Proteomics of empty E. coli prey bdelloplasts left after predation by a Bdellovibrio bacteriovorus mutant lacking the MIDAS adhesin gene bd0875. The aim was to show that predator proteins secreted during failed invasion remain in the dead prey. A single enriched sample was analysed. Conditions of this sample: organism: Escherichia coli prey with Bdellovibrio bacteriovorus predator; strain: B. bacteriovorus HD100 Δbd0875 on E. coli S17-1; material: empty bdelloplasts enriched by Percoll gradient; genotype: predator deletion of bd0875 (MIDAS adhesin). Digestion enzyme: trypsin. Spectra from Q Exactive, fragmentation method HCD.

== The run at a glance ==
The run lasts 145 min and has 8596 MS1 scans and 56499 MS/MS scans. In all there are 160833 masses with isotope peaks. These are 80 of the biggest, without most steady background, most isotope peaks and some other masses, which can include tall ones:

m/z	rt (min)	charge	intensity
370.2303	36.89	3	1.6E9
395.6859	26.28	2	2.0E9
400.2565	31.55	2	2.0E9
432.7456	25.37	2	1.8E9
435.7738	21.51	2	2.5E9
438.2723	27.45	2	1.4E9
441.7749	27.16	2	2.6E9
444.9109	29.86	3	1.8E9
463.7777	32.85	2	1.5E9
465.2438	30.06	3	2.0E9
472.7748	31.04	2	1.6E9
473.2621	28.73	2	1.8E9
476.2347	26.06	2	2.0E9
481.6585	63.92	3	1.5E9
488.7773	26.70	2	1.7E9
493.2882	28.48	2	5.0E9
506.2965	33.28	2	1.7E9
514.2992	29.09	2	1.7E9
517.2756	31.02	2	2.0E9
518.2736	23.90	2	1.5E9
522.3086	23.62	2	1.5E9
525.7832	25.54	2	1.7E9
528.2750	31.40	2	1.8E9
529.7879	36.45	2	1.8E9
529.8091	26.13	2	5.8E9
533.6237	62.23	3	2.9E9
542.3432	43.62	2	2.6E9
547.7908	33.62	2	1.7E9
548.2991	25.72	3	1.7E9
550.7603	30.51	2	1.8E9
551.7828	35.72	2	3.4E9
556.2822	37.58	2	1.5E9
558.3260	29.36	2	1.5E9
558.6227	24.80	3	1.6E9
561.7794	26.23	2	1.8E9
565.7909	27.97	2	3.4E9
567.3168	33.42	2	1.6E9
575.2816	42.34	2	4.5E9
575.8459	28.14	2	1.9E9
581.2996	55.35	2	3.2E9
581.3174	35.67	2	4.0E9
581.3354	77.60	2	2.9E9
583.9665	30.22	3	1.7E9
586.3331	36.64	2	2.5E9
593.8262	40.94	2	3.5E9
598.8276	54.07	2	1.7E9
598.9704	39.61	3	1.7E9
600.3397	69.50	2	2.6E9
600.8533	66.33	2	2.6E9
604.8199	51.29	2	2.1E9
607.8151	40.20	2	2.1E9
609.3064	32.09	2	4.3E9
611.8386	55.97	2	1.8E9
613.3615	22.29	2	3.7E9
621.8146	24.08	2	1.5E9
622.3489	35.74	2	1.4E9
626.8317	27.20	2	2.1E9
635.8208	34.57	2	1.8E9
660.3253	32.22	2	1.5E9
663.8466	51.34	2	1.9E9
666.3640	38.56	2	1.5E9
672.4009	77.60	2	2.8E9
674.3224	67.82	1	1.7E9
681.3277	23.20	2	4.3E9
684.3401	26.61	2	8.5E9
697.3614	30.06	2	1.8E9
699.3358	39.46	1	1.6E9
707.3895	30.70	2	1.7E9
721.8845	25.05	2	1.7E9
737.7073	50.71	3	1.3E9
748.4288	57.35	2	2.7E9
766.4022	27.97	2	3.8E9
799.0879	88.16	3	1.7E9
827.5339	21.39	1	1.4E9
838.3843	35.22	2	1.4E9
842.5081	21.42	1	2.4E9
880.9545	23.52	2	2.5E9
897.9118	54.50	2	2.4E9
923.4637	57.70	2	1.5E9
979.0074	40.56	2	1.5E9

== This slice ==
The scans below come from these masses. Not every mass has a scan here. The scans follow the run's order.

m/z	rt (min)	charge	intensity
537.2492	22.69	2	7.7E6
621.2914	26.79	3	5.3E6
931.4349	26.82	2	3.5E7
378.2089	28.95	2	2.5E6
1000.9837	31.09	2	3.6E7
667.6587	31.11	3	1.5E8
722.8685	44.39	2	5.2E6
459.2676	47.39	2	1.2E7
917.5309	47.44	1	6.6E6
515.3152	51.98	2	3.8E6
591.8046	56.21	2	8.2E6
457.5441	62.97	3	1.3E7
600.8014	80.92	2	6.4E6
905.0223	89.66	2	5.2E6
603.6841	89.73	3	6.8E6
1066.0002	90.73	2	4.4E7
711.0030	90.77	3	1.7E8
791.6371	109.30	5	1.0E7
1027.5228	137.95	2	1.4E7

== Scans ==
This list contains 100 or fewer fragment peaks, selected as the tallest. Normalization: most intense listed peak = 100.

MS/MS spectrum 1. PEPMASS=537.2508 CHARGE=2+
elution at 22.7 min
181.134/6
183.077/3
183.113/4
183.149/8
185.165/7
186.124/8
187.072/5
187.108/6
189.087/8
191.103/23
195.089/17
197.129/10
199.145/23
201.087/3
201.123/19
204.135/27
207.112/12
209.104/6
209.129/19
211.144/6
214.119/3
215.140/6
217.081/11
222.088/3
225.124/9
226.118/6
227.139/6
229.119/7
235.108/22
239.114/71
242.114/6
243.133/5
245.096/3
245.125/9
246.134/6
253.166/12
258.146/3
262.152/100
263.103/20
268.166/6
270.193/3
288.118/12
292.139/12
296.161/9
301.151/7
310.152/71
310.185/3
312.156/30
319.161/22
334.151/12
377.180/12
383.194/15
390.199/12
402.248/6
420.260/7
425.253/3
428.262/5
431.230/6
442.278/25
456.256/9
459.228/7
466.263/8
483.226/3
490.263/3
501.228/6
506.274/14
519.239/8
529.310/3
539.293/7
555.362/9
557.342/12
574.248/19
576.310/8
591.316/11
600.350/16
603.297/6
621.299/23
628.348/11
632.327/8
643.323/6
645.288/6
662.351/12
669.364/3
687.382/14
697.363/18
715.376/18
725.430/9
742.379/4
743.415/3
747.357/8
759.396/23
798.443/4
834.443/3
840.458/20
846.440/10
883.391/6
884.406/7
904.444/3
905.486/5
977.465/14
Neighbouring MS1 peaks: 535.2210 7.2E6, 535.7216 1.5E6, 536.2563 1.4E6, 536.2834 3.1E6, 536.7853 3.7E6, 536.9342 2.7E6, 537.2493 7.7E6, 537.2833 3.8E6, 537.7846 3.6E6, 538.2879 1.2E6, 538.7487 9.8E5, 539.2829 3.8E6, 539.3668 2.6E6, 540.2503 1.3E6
Possible sequences:
  THAPVDFDTA (very high, 98%)
Peak identities: 191.103 [y2]; 239.114 [b2]; 310.152 [b3]; 506.274 [b5]; 621.299 [b6]; 883.391 [b8]; 288.118 [y3-H2O]; 292.139 [b3-H2O]

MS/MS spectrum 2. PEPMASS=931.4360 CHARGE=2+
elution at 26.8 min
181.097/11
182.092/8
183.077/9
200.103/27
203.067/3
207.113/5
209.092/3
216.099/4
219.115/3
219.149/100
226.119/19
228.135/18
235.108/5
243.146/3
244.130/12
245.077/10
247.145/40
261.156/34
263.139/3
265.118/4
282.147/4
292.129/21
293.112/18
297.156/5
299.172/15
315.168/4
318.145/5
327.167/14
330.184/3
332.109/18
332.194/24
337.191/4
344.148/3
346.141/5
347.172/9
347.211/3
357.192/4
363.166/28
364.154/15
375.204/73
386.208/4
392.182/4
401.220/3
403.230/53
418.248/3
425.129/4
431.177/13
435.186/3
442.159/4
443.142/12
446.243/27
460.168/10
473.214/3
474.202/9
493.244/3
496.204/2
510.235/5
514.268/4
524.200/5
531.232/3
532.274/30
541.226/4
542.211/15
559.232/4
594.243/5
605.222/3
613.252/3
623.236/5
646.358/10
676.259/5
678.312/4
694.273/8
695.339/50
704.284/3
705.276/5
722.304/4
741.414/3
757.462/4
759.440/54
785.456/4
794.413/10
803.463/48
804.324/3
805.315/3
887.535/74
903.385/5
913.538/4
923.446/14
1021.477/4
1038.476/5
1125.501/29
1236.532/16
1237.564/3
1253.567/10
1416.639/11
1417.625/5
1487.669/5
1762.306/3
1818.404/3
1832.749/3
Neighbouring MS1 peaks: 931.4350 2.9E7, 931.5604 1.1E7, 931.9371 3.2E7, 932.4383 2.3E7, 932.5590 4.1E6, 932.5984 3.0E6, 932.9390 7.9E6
Possible sequences:
  FVQAYQSDEVYEAANK (very high, 99%)
Peak identities: 261.156 [y2]; 332.194 [y3]; 403.230 [y4]; 532.274 [y5]; 695.339 [y6]; 794.413 [y7]; 923.446 [y8]; 1038.476 [y9]; 1125.501 [y10]; 1253.567 [y11]; 1416.639 [y12]; 1487.669 [y13]; 247.145 [b2]; 375.204 [b3]; 446.243 [b4]; 243.146 [y2-H2O]; 244.130 [y2-NH3]; 315.168 [y3-NH3]; 386.208 [y4-NH3]; 514.268 [y5-H2O]; 678.312 [y6-NH3]; 1236.532 [y11-NH3]; 357.192 [b3-H2O]; 219.149 [a2]; 347.211 [a3]; 418.248 [a4]; 200.103 [QA internal]; 203.067 [SD internal]; 207.113 [AY-CO internal]; 216.099 [QS internal]; 228.135 [VQ internal]; 235.108 [AY internal]; 245.077 [DE internal]; 263.139 [VY internal]; 265.118 [YE-CO internal]; 292.129 [YQ internal]; 293.112 [YE internal]; 299.172 [VQA internal]; 332.109 [SDE internal]; 344.148 [DEV internal]; 363.166 [QAY internal]; 392.182 [EVY internal]; 431.177 [SDEV internal]; 435.186 [YEAA internal]; 460.168 [QSDE internal]

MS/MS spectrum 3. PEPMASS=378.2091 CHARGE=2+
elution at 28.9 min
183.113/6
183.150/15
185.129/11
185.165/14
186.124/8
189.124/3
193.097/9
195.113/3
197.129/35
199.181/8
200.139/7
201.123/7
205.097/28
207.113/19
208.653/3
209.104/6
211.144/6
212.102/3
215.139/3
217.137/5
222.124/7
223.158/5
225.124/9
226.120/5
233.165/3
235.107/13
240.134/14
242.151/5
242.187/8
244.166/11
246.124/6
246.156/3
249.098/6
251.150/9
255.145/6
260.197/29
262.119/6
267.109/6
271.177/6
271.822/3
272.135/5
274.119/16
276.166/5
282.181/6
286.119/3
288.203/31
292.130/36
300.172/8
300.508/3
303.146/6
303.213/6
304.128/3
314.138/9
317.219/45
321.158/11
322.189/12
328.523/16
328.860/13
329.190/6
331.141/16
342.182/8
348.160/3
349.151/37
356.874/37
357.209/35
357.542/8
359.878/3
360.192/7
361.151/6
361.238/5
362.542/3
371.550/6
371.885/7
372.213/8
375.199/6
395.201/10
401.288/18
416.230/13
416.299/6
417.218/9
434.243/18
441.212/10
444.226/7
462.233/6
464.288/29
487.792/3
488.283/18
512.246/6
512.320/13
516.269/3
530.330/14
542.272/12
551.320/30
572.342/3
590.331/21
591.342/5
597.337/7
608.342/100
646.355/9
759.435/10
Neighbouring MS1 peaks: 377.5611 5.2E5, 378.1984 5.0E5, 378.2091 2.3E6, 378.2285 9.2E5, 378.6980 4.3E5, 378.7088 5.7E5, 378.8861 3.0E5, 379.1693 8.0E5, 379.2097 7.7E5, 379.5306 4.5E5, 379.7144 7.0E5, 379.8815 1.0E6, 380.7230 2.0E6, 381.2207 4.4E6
Possible sequences:
  FGSFGLK (high, 95%)
Peak identities: 260.197 [y2]; 317.219 [y3]; 464.288 [y4]; 551.320 [y5]; 276.166 [y5++]; 608.342 [y6]; 205.097 [b2]; 292.130 [b3]; 242.187 [y2-H2O]; 590.331 [y6-H2O]; 274.119 [b3-H2O]; 349.151 [GSFG internal]

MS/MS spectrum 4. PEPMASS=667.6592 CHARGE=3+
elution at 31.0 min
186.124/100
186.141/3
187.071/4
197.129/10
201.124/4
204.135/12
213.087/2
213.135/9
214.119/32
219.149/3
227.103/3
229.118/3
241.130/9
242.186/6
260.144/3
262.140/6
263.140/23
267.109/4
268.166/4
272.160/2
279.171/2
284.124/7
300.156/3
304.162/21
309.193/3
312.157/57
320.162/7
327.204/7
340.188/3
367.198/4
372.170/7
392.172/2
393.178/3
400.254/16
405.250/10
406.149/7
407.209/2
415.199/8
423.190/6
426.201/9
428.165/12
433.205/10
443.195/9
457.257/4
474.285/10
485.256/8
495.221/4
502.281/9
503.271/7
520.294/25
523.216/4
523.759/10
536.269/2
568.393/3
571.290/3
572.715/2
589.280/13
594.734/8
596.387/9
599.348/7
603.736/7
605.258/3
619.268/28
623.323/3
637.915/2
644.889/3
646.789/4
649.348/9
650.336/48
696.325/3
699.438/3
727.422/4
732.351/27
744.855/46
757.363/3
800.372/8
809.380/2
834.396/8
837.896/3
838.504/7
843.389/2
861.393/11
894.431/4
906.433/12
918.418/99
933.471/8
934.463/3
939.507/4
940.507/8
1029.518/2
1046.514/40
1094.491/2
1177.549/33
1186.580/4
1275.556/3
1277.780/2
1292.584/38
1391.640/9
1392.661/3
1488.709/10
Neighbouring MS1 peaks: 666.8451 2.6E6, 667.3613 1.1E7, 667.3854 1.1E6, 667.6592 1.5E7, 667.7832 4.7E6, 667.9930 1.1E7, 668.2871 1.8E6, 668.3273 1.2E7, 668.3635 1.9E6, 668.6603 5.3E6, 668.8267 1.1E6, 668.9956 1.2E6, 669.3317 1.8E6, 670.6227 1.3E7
Possible sequences:
  NVLGEPVDMKGEIGEEER (very high, 99%)
Peak identities: 304.162 [y2]; 433.205 [y3]; 619.268 [y5]; 732.351 [y6]; 861.393 [y7]; 918.418 [y8]; 1046.514 [y9]; 523.759 [y9++]; 1177.549 [y10]; 589.280 [y10++]; 1292.584 [y11]; 646.789 [y11++]; 1391.640 [y12]; 696.325 [y12++]; 1488.709 [y13]; 744.855 [y13++]; 809.380 [y14++]; 837.896 [y15++]; 894.431 [y16++]; 214.119 [b2]; 327.204 [b3]; 415.199 [y3-H2O]; 843.389 [y7-H2O]; 1275.556 [y11-NH3]; 800.372 [y14-H2O++]; 309.193 [b3-H2O]; 367.198 [b4-NH3]; 186.124 [a2]; 187.071 [GE internal]; 197.129 [PV internal]; 227.103 [EP internal]; 260.144 [MK internal]; 284.124 [GEP internal]; 300.156 [LGE internal]; 312.157 [PVD internal]; 443.195 [PVDM internal]; 571.290 [PVDMK internal]

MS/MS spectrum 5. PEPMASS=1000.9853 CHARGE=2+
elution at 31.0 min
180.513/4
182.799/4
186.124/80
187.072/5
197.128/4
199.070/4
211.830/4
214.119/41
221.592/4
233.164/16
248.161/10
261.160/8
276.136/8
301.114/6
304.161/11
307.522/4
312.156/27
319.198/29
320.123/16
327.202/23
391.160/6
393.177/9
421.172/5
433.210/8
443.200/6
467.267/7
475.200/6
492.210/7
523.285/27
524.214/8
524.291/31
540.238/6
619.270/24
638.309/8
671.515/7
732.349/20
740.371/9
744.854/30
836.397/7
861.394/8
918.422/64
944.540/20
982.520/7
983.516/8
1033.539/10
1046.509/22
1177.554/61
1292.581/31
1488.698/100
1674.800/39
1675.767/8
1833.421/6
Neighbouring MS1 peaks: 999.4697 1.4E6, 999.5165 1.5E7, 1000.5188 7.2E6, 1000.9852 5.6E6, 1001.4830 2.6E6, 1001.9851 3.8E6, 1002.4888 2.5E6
The same neutral mass as scan 4, at another charge and at about the same time. Recurring here: that scan's y6, y7, y8, y9, y10, y11, y13 and y13++.
Possible sequences:
  NVLGEPVDMKGEIGEEER (very high, 99%)
Peak identities: 304.161 [y2]; 619.270 [y5]; 732.349 [y6]; 861.394 [y7]; 918.422 [y8]; 1046.509 [y9]; 1177.554 [y10]; 1292.581 [y11]; 1488.698 [y13]; 744.854 [y13++]; 214.119 [b2]; 327.202 [b3]; 186.124 [a2]; 187.072 [GE internal]; 197.128 [PV internal]; 312.156 [PVD internal]

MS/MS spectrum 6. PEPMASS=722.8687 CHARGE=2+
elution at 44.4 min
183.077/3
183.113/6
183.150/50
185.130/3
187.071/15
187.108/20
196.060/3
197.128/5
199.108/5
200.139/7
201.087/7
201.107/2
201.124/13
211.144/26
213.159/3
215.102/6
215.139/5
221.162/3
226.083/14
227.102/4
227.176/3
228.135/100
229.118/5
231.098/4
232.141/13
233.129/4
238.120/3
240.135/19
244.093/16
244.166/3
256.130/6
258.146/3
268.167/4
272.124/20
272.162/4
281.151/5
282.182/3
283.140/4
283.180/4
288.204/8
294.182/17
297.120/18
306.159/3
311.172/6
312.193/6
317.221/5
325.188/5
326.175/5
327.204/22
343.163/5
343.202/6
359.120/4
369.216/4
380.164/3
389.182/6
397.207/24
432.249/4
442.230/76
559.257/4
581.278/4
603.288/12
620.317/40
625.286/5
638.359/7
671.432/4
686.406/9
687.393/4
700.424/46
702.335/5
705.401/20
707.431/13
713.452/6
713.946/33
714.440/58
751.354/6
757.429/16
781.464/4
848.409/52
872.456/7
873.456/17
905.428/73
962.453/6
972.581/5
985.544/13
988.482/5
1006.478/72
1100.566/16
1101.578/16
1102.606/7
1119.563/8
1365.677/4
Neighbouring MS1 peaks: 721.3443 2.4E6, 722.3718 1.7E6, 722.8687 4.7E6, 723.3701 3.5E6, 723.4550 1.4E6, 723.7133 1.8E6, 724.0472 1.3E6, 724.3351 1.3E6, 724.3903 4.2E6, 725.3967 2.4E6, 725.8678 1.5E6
Possible sequences:
  LDPLTGPMPYQGR (very high, 99%)
Peak identities: 232.141 [y2]; 620.317 [y5]; 751.354 [y6]; 848.409 [y7]; 905.428 [y8]; 1006.478 [y9]; 1119.563 [y10]; 229.118 [b2]; 326.175 [b3]; 603.288 [y5-NH3]; 201.124 [a2]; 238.120 [TGP-H2O internal]; 256.130 [TGP internal]; 272.162 [LTG internal]; 294.182 [PLT-H2O internal]; 312.193 [PLT internal]; 369.216 [PLTG internal]; 389.182 [PYQ internal]

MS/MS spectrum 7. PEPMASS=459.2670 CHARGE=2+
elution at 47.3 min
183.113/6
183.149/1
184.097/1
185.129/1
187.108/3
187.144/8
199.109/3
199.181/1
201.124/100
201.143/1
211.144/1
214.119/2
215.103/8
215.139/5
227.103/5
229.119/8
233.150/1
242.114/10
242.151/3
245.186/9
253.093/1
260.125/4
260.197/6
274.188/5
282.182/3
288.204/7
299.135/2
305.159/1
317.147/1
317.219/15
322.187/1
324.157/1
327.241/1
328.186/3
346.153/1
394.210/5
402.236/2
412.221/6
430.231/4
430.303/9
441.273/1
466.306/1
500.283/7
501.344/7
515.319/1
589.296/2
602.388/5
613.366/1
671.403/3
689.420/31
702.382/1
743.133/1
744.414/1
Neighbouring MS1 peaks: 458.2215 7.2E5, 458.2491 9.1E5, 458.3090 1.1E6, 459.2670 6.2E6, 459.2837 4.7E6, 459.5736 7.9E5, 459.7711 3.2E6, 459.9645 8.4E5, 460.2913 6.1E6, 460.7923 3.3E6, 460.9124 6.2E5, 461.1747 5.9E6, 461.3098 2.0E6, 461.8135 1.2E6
Possible sequences:
  DISTALGLK (high, 90%)
Peak identities: 260.197 [y2]; 317.219 [y3]; 430.303 [y4]; 501.344 [y5]; 602.388 [y6]; 689.420 [y7]; 229.119 [b2]; 671.403 [y7-H2O]; 201.124 [a2]; 185.129 [AL internal]; 242.114 [STA-H2O internal]; 242.151 [ALG internal]; 260.125 [STA internal]

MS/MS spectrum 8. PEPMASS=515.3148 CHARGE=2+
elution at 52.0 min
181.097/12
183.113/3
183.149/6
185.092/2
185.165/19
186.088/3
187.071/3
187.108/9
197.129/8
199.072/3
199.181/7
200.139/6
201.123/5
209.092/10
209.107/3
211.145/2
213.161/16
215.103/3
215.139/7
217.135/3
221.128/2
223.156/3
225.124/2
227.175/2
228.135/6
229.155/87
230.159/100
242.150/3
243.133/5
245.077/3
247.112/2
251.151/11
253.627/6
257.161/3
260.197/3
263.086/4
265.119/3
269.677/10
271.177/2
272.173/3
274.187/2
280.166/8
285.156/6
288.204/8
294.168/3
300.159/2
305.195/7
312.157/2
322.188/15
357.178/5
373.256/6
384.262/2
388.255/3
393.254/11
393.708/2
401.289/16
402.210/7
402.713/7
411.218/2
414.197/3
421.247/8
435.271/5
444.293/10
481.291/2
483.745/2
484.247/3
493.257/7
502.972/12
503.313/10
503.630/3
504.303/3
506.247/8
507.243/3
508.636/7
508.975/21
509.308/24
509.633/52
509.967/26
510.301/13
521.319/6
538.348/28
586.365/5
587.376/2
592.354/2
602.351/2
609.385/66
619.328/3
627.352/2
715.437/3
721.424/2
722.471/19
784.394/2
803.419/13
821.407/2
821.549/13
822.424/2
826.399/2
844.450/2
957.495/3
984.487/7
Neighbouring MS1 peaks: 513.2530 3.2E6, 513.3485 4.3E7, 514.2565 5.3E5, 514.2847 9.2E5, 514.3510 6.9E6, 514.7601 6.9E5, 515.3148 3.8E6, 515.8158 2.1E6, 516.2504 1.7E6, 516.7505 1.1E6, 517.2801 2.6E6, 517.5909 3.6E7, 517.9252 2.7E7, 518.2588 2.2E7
Possible sequences:
  (pyro)-QPVIAHLIR (very high, 99%)
Peak identities: 288.204 [y2]; 401.289 [y3]; 538.348 [y4]; 269.677 [y4++]; 609.385 [y5]; 305.195 [y5++]; 722.471 [y6]; 209.092 [b2]; 421.247 [b4]; 271.177 [y2-NH3]; 384.262 [y3-NH3]; 521.319 [y4-NH3]; 592.354 [y5-NH3]; 181.097 [a2]; 280.166 [a3]; 393.254 [a4]; 322.188 [IAH internal]; 435.271 [IAHL internal]

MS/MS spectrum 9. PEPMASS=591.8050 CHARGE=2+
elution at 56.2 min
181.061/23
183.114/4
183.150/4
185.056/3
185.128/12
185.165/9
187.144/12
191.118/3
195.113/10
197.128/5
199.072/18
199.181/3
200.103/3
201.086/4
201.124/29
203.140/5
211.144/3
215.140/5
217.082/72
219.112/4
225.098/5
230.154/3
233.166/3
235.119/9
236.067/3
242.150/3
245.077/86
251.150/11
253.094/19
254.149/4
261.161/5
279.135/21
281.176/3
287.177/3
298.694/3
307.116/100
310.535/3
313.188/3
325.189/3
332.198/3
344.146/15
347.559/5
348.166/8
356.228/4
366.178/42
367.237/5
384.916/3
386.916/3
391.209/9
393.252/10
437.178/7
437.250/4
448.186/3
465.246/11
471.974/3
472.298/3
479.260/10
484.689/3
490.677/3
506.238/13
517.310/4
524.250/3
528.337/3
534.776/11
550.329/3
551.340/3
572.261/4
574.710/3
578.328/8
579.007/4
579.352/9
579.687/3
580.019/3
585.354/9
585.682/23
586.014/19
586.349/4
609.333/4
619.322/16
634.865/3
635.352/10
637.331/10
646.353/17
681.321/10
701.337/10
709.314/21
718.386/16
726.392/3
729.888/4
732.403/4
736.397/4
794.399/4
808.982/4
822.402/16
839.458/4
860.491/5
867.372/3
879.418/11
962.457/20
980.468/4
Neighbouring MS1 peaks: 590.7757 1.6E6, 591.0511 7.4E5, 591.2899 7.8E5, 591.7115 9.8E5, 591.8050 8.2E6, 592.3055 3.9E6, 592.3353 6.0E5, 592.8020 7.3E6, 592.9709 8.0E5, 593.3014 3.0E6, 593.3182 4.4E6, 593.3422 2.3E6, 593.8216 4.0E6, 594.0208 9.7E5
Possible sequences:
  DEVIDHLGTIA (very high, 99%)
Peak identities: 203.140 [y2]; 839.458 [y8]; 245.077 [b2]; 344.146 [b3]; 572.261 [b5]; 709.314 [b6]; 822.402 [b7]; 879.418 [b8]; 980.468 [b9]; 185.128 [y2-H2O]; 962.457 [b9-H2O]; 217.082 [a2]; 681.321 [a6]; 366.178 [IDH internal]; 465.246 [VIDH internal]; 479.260 [IDHL internal]

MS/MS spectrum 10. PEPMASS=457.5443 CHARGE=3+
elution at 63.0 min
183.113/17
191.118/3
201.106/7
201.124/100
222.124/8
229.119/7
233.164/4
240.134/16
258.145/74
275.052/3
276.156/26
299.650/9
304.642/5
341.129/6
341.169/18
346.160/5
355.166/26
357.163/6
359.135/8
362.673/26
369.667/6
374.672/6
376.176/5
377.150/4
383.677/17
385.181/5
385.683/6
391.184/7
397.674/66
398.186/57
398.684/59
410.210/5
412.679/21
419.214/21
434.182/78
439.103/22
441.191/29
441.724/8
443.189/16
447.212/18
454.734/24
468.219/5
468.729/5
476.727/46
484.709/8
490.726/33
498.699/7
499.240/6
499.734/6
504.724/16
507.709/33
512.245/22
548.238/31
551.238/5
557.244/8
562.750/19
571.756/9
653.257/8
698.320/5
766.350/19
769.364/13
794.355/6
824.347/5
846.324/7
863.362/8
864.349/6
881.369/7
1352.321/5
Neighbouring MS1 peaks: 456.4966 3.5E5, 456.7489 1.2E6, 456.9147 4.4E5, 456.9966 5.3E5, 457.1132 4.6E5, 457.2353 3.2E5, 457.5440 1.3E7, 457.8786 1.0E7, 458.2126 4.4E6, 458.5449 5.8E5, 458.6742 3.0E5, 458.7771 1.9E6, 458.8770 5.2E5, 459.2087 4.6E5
Possible sequences:
  DIAFLPEGVDEK with a calcium ion in place of two protons (+37.947 Da); the site is not settled (low, 40%)
Peak identities: 276.156 [y2]; 391.184 [y3]; 571.756 [y10++]; 229.119 [b2]; 824.347 [b7]; 881.369 [b8]; 258.145 [y2-H2O]; 562.750 [y10-H2O++]; 863.362 [b8-H2O]; 201.124 [a2]

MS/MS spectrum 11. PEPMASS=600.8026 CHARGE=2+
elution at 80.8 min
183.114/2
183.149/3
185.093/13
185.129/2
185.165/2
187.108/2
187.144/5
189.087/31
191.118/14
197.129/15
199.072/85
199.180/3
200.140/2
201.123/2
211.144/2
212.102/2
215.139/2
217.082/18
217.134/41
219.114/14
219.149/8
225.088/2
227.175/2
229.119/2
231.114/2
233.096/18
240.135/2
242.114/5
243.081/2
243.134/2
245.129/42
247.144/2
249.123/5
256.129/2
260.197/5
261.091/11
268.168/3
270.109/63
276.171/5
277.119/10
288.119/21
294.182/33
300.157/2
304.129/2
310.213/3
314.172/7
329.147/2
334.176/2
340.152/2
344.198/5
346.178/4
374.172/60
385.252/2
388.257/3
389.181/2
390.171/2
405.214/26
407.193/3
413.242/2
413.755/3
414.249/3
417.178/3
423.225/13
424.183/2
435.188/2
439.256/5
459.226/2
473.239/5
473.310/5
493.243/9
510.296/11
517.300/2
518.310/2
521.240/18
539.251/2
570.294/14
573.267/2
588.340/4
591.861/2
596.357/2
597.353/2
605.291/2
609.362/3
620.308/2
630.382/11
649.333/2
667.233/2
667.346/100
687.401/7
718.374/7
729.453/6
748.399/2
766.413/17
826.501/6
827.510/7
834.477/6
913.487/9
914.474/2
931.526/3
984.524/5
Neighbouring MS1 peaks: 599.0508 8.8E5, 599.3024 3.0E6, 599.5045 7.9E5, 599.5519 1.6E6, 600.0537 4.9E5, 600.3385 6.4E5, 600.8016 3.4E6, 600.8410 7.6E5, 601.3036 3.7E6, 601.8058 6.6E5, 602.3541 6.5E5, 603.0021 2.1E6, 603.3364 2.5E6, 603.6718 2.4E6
Possible sequences:
  DTAFVPFEFK (very high, 99%)
Peak identities: 294.182 [y2]; 423.225 [y3]; 570.294 [y4]; 667.346 [y5]; 334.176 [y5++]; 766.413 [y6]; 913.487 [y7]; 984.524 [y8]; 217.082 [b2]; 288.119 [b3]; 435.188 [b4]; 276.171 [y2-H2O]; 405.214 [y3-H2O]; 649.333 [y5-H2O]; 748.399 [y6-H2O]; 199.072 [b2-H2O]; 270.109 [b3-H2O]; 417.178 [b4-H2O]; 189.087 [a2]; 407.193 [a4]; 191.118 [AF-CO internal]; 197.129 [VP internal]; 217.134 [PF-CO internal]; 219.114 [AF internal]; 219.149 [FV-CO internal]; 245.129 [PF internal]; 247.144 [FV internal]; 249.123 [FE-CO internal]; 277.119 [FE internal]; 344.198 [FVP internal]; 374.172 [PFE internal]; 473.239 [VPFE internal]; 521.240 [PFEF internal]

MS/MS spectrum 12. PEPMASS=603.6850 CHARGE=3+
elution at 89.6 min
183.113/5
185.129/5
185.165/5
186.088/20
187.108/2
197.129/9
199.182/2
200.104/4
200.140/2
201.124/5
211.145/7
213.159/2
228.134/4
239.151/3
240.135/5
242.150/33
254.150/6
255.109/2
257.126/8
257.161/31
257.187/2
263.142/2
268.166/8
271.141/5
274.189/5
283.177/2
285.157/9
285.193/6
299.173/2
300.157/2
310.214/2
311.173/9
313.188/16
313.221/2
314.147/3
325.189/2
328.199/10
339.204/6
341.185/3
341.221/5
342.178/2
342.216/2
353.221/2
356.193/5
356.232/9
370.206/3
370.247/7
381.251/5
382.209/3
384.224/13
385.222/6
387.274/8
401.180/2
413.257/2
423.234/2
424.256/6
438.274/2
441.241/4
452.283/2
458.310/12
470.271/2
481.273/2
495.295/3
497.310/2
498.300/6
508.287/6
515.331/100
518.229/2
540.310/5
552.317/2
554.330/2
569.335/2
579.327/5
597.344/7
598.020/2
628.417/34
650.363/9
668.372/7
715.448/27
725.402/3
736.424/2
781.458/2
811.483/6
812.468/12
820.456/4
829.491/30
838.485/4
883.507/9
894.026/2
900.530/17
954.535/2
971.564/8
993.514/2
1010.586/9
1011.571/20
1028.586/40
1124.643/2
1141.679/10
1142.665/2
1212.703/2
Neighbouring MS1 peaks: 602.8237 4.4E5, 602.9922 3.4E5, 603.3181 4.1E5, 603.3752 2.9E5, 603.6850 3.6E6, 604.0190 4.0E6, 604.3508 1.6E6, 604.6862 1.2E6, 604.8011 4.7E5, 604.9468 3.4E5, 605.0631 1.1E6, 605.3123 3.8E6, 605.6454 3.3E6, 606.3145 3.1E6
Possible sequences:
  GAGVAGLAAIGAANSLGAIVR (very high, 99%)
Peak identities: 274.189 [y2]; 387.274 [y3]; 458.310 [y4]; 515.331 [y5]; 628.417 [y6]; 715.448 [y7]; 829.491 [y8]; 900.530 [y9]; 971.564 [y10]; 1028.586 [y11]; 1141.679 [y12]; 1212.703 [y13]; 186.088 [b3]; 285.157 [b4]; 356.193 [b5]; 668.372 [b9]; 781.458 [b10]; 838.485 [b11]; 257.161 [y2-NH3]; 370.247 [y3-NH3]; 498.300 [y5-NH3]; 811.483 [y8-H2O]; 883.507 [y9-NH3]; 954.535 [y10-NH3]; 1010.586 [y11-H2O]; 1011.571 [y11-NH3]; 1124.643 [y12-NH3]; 508.287 [b7-H2O]; 579.327 [b8-H2O]; 650.363 [b9-H2O]; 328.199 [a5]; 183.113 [SL-H2O internal]; 185.129 [LA internal]; 185.165 [IV-CO internal]; 200.104 [GAA internal]; 201.124 [SL internal]; 213.159 [IV internal]; 228.134 [AGV internal]; 242.150 [AGL internal]; 257.126 [AAN internal]; 299.173 [AGVA internal]; 313.188 [AGLA internal]; 314.147 [GAAN internal]; 341.221 [VAGL internal]

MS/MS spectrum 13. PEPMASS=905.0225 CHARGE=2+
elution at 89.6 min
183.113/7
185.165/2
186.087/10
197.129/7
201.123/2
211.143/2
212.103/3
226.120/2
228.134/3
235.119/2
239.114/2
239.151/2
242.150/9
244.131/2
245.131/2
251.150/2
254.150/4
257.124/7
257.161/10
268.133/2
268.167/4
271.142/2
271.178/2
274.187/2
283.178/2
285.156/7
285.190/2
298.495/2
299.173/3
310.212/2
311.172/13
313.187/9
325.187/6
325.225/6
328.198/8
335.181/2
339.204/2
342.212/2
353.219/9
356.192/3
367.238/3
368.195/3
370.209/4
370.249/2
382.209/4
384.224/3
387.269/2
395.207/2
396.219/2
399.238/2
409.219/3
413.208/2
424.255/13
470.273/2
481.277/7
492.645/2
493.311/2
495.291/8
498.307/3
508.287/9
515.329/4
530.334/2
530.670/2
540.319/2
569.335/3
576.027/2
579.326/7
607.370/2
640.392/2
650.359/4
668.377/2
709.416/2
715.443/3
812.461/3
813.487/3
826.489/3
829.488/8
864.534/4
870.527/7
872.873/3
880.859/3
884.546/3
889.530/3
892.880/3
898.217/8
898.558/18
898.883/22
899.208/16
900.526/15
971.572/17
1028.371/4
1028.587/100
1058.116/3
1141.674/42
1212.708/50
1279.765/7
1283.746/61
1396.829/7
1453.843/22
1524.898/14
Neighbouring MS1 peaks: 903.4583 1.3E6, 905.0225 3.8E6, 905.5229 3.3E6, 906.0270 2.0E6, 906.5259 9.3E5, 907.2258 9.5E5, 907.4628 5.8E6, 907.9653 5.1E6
The same neutral mass as scan 12, in a different charge state and at about the same time. Recurring here: scan 12's y5, y7, y8, y9, y10, y11, y12 and y13.
Possible sequences:
  GAGVAGLAAIGAANSLGAIVR (very high, 99%)
Peak identities: 274.187 [y2]; 387.269 [y3]; 515.329 [y5]; 715.443 [y7]; 829.488 [y8]; 900.526 [y9]; 971.572 [y10]; 1028.587 [y11]; 1141.674 [y12]; 1212.708 [y13]; 1283.746 [y14]; 1396.829 [y15]; 1453.843 [y16]; 1524.898 [y17]; 186.087 [b3]; 285.156 [b4]; 356.192 [b5]; 413.208 [b6]; 668.377 [b9]; 257.161 [y2-NH3]; 370.249 [y3-NH3]; 498.307 [y5-NH3]; 812.461 [y8-NH3]; 395.207 [b6-H2O]; 508.287 [b7-H2O]; 579.326 [b8-H2O]; 650.359 [b9-H2O]; 328.198 [a5]; 183.113 [SL-H2O internal]; 201.123 [SL internal]; 228.134 [AGV internal]; 242.150 [AGL internal]; 257.124 [AAN internal]; 299.173 [AGVA internal]; 313.187 [AGLA internal]

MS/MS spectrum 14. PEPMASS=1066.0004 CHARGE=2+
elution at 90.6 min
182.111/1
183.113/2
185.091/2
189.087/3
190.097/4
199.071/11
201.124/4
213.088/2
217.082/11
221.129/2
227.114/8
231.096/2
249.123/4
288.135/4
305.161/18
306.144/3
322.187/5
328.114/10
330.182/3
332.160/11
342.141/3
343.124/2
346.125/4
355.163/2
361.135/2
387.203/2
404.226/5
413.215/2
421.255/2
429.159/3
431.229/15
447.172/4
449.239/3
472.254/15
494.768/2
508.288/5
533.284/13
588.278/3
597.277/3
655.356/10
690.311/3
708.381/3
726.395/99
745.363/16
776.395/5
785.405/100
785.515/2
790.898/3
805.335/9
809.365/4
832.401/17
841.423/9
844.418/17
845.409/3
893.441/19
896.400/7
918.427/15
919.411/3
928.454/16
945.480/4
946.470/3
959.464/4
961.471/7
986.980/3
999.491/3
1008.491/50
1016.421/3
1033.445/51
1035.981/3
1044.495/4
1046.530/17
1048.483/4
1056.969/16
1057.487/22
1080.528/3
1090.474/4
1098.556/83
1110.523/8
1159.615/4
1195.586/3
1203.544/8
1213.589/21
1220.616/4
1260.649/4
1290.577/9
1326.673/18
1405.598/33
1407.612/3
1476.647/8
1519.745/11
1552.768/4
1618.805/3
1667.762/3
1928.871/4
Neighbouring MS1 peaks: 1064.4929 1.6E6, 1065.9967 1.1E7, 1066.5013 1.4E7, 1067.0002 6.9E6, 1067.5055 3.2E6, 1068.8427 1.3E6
Possible sequences:
  DTETDSRLDGLSDAFSVFR (very high, 99%)
Peak identities: 322.187 [y2]; 421.255 [y3]; 508.288 [y4]; 655.356 [y5]; 726.395 [y6]; 841.423 [y7]; 928.454 [y8]; 1098.556 [y10]; 1213.589 [y11]; 1326.673 [y12]; 785.405 [y14++]; 893.441 [y16++]; 1008.491 [y18++]; 217.082 [b2]; 346.125 [b3]; 447.172 [b4]; 805.335 [b7]; 918.427 [b8]; 1033.445 [b9]; 1090.474 [b10]; 1203.544 [b11]; 1290.577 [b12]; 1405.598 [b13]; 1476.647 [b14]; 305.161 [y2-NH3]; 404.226 [y3-NH3]; 708.381 [y6-H2O]; 1195.586 [y11-H2O]; 1552.768 [y14-NH3]; 776.395 [y14-H2O++]; 999.491 [y18-H2O++]; 199.071 [b2-H2O]; 328.114 [b3-H2O]; 429.159 [b4-H2O]; 1016.421 [b9-NH3]; 896.400 [b17-H2O++]; 189.087 [a2]; 1057.487 [precursor-NH3++]; 183.113 [LS-H2O internal]; 201.124 [LS internal]; 213.088 [TE-H2O internal]; 231.096 [TE internal]; 288.135 [AFS-H2O internal]; 306.144 [AFS internal]; 472.254 [DSRL internal]

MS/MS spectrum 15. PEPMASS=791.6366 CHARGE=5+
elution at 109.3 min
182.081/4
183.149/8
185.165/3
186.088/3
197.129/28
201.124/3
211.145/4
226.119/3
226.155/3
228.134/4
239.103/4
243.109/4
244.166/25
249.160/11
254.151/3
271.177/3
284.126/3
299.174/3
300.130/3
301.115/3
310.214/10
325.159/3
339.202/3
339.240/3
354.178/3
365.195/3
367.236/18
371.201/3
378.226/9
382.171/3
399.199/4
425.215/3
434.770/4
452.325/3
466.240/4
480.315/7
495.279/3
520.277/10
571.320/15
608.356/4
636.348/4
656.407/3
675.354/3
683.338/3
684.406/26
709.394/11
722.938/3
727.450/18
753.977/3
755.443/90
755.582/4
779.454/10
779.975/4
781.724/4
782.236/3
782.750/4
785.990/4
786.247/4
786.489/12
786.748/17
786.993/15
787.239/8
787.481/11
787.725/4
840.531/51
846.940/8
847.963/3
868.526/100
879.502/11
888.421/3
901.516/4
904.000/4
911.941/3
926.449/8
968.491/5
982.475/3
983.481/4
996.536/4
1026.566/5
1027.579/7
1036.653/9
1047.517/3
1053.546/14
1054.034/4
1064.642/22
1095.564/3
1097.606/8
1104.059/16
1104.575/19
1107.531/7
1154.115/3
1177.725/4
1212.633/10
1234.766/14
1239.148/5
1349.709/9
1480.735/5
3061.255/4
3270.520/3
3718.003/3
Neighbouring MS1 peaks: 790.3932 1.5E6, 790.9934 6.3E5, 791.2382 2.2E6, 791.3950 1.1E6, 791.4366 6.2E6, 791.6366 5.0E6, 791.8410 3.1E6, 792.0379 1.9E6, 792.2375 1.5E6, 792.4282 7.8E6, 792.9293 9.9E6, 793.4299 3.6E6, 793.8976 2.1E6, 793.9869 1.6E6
Possible sequences:
  RVTDALTIPVIGIGAGNVTDGQILVMHDAFGITGGHIPK (high, 90%)
Peak identities: 244.166 [y2]; 608.356 [y6]; 709.394 [y7]; 879.502 [y9]; 1026.566 [y10]; 1097.606 [y11]; 1212.633 [y12]; 1349.709 [y13]; 675.354 [y13++]; 1480.735 [y14]; 846.940 [y16++]; 1053.546 [y20++]; 1104.059 [y21++]; 1239.148 [y24++]; 996.536 [y30+++]; 226.155 [y2-H2O]; 339.240 [y3-H2O]; 1095.564 [y21-NH3++]

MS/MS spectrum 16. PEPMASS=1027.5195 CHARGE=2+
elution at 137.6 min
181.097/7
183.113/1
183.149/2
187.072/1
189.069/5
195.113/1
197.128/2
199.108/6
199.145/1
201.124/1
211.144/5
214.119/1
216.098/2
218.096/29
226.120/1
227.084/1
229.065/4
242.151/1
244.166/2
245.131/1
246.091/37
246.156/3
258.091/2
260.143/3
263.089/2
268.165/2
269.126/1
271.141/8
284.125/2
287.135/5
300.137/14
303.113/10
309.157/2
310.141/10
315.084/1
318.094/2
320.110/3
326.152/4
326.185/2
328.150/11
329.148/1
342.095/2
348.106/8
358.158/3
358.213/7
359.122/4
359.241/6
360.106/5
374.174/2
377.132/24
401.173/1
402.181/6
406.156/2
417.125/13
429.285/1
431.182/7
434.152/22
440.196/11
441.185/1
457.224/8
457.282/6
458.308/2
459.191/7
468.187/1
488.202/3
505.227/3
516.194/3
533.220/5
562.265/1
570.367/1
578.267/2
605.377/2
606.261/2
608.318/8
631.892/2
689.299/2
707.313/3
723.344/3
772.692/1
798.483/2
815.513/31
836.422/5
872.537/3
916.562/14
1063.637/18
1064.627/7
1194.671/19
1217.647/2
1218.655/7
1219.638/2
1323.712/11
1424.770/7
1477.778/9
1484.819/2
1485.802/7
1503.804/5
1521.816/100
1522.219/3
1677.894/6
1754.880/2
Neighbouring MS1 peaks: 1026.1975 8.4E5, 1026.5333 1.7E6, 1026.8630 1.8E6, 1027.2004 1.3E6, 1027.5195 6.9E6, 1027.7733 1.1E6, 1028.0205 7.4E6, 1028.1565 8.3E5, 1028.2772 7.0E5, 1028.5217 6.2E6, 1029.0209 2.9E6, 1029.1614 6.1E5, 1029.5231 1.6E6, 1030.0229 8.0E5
Possible sequences:
  NMMGVPTEMFTPLFVIAR (very high, 99%)
Peak identities: 246.156 [y2]; 359.241 [y3]; 458.308 [y4]; 605.377 [y5]; 815.513 [y7]; 916.562 [y8]; 1063.637 [y9]; 1194.671 [y10]; 1323.712 [y11]; 1424.770 [y12]; 1521.816 [y13]; 1677.894 [y15]; 246.091 [b2]; 377.132 [b3]; 434.152 [b4]; 533.220 [b5]; 798.483 [y7-NH3]; 1503.804 [y13-H2O]; 229.065 [b2-NH3]; 359.122 [b3-H2O]; 360.106 [b3-NH3]; 417.125 [b4-NH3]; 516.194 [b5-NH3]; 218.096 [a2]; 406.156 [a4]; 505.227 [a5]; 181.097 [PT-H2O internal]; 183.149 [PL-CO internal]; 189.069 [MG internal]; 197.128 [VP internal]; 199.108 [PT internal]; 211.144 [PL internal]; 263.089 [MM internal]; 310.141 [PTE-H2O internal]; 320.110 [MMG internal]; 328.150 [PTE internal]; 358.213 [PLF internal]; 457.282 [PLFV internal]; 459.191 [PTEM internal]; 570.367 [PLFVI internal]; 606.261 [PTEMF internal]

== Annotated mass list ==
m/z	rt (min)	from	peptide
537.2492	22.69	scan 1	THAPVDFDTA
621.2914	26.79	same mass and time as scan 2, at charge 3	FVQAYQSDEVYEAANK
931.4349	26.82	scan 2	FVQAYQSDEVYEAANK
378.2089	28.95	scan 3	FGSFGLK
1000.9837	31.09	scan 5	NVLGEPVDMKGEIGEEER
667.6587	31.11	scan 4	NVLGEPVDMKGEIGEEER
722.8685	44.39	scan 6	LDPLTGPMPYQGR
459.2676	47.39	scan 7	DISTALGLK
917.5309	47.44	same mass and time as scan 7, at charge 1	DISTALGLK
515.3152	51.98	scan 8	(pyro)-QPVIAHLIR
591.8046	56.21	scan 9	DEVIDHLGTIA
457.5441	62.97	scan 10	DIAFLPEGVDEK + a calcium ion in place of two protons (+37.947 Da) (site open) (only a guess)
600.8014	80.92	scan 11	DTAFVPFEFK
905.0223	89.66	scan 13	GAGVAGLAAIGAANSLGAIVR
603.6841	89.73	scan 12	GAGVAGLAAIGAANSLGAIVR
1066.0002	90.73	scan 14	DTETDSRLDGLSDAFSVFR
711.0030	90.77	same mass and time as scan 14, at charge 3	DTETDSRLDGLSDAFSVFR
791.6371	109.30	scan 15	RVTDALTIPVIGIGAGNVTDGQILVMHDAFGITGGHIPK
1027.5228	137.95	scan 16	NMMGVPTEMFTPLFVIAR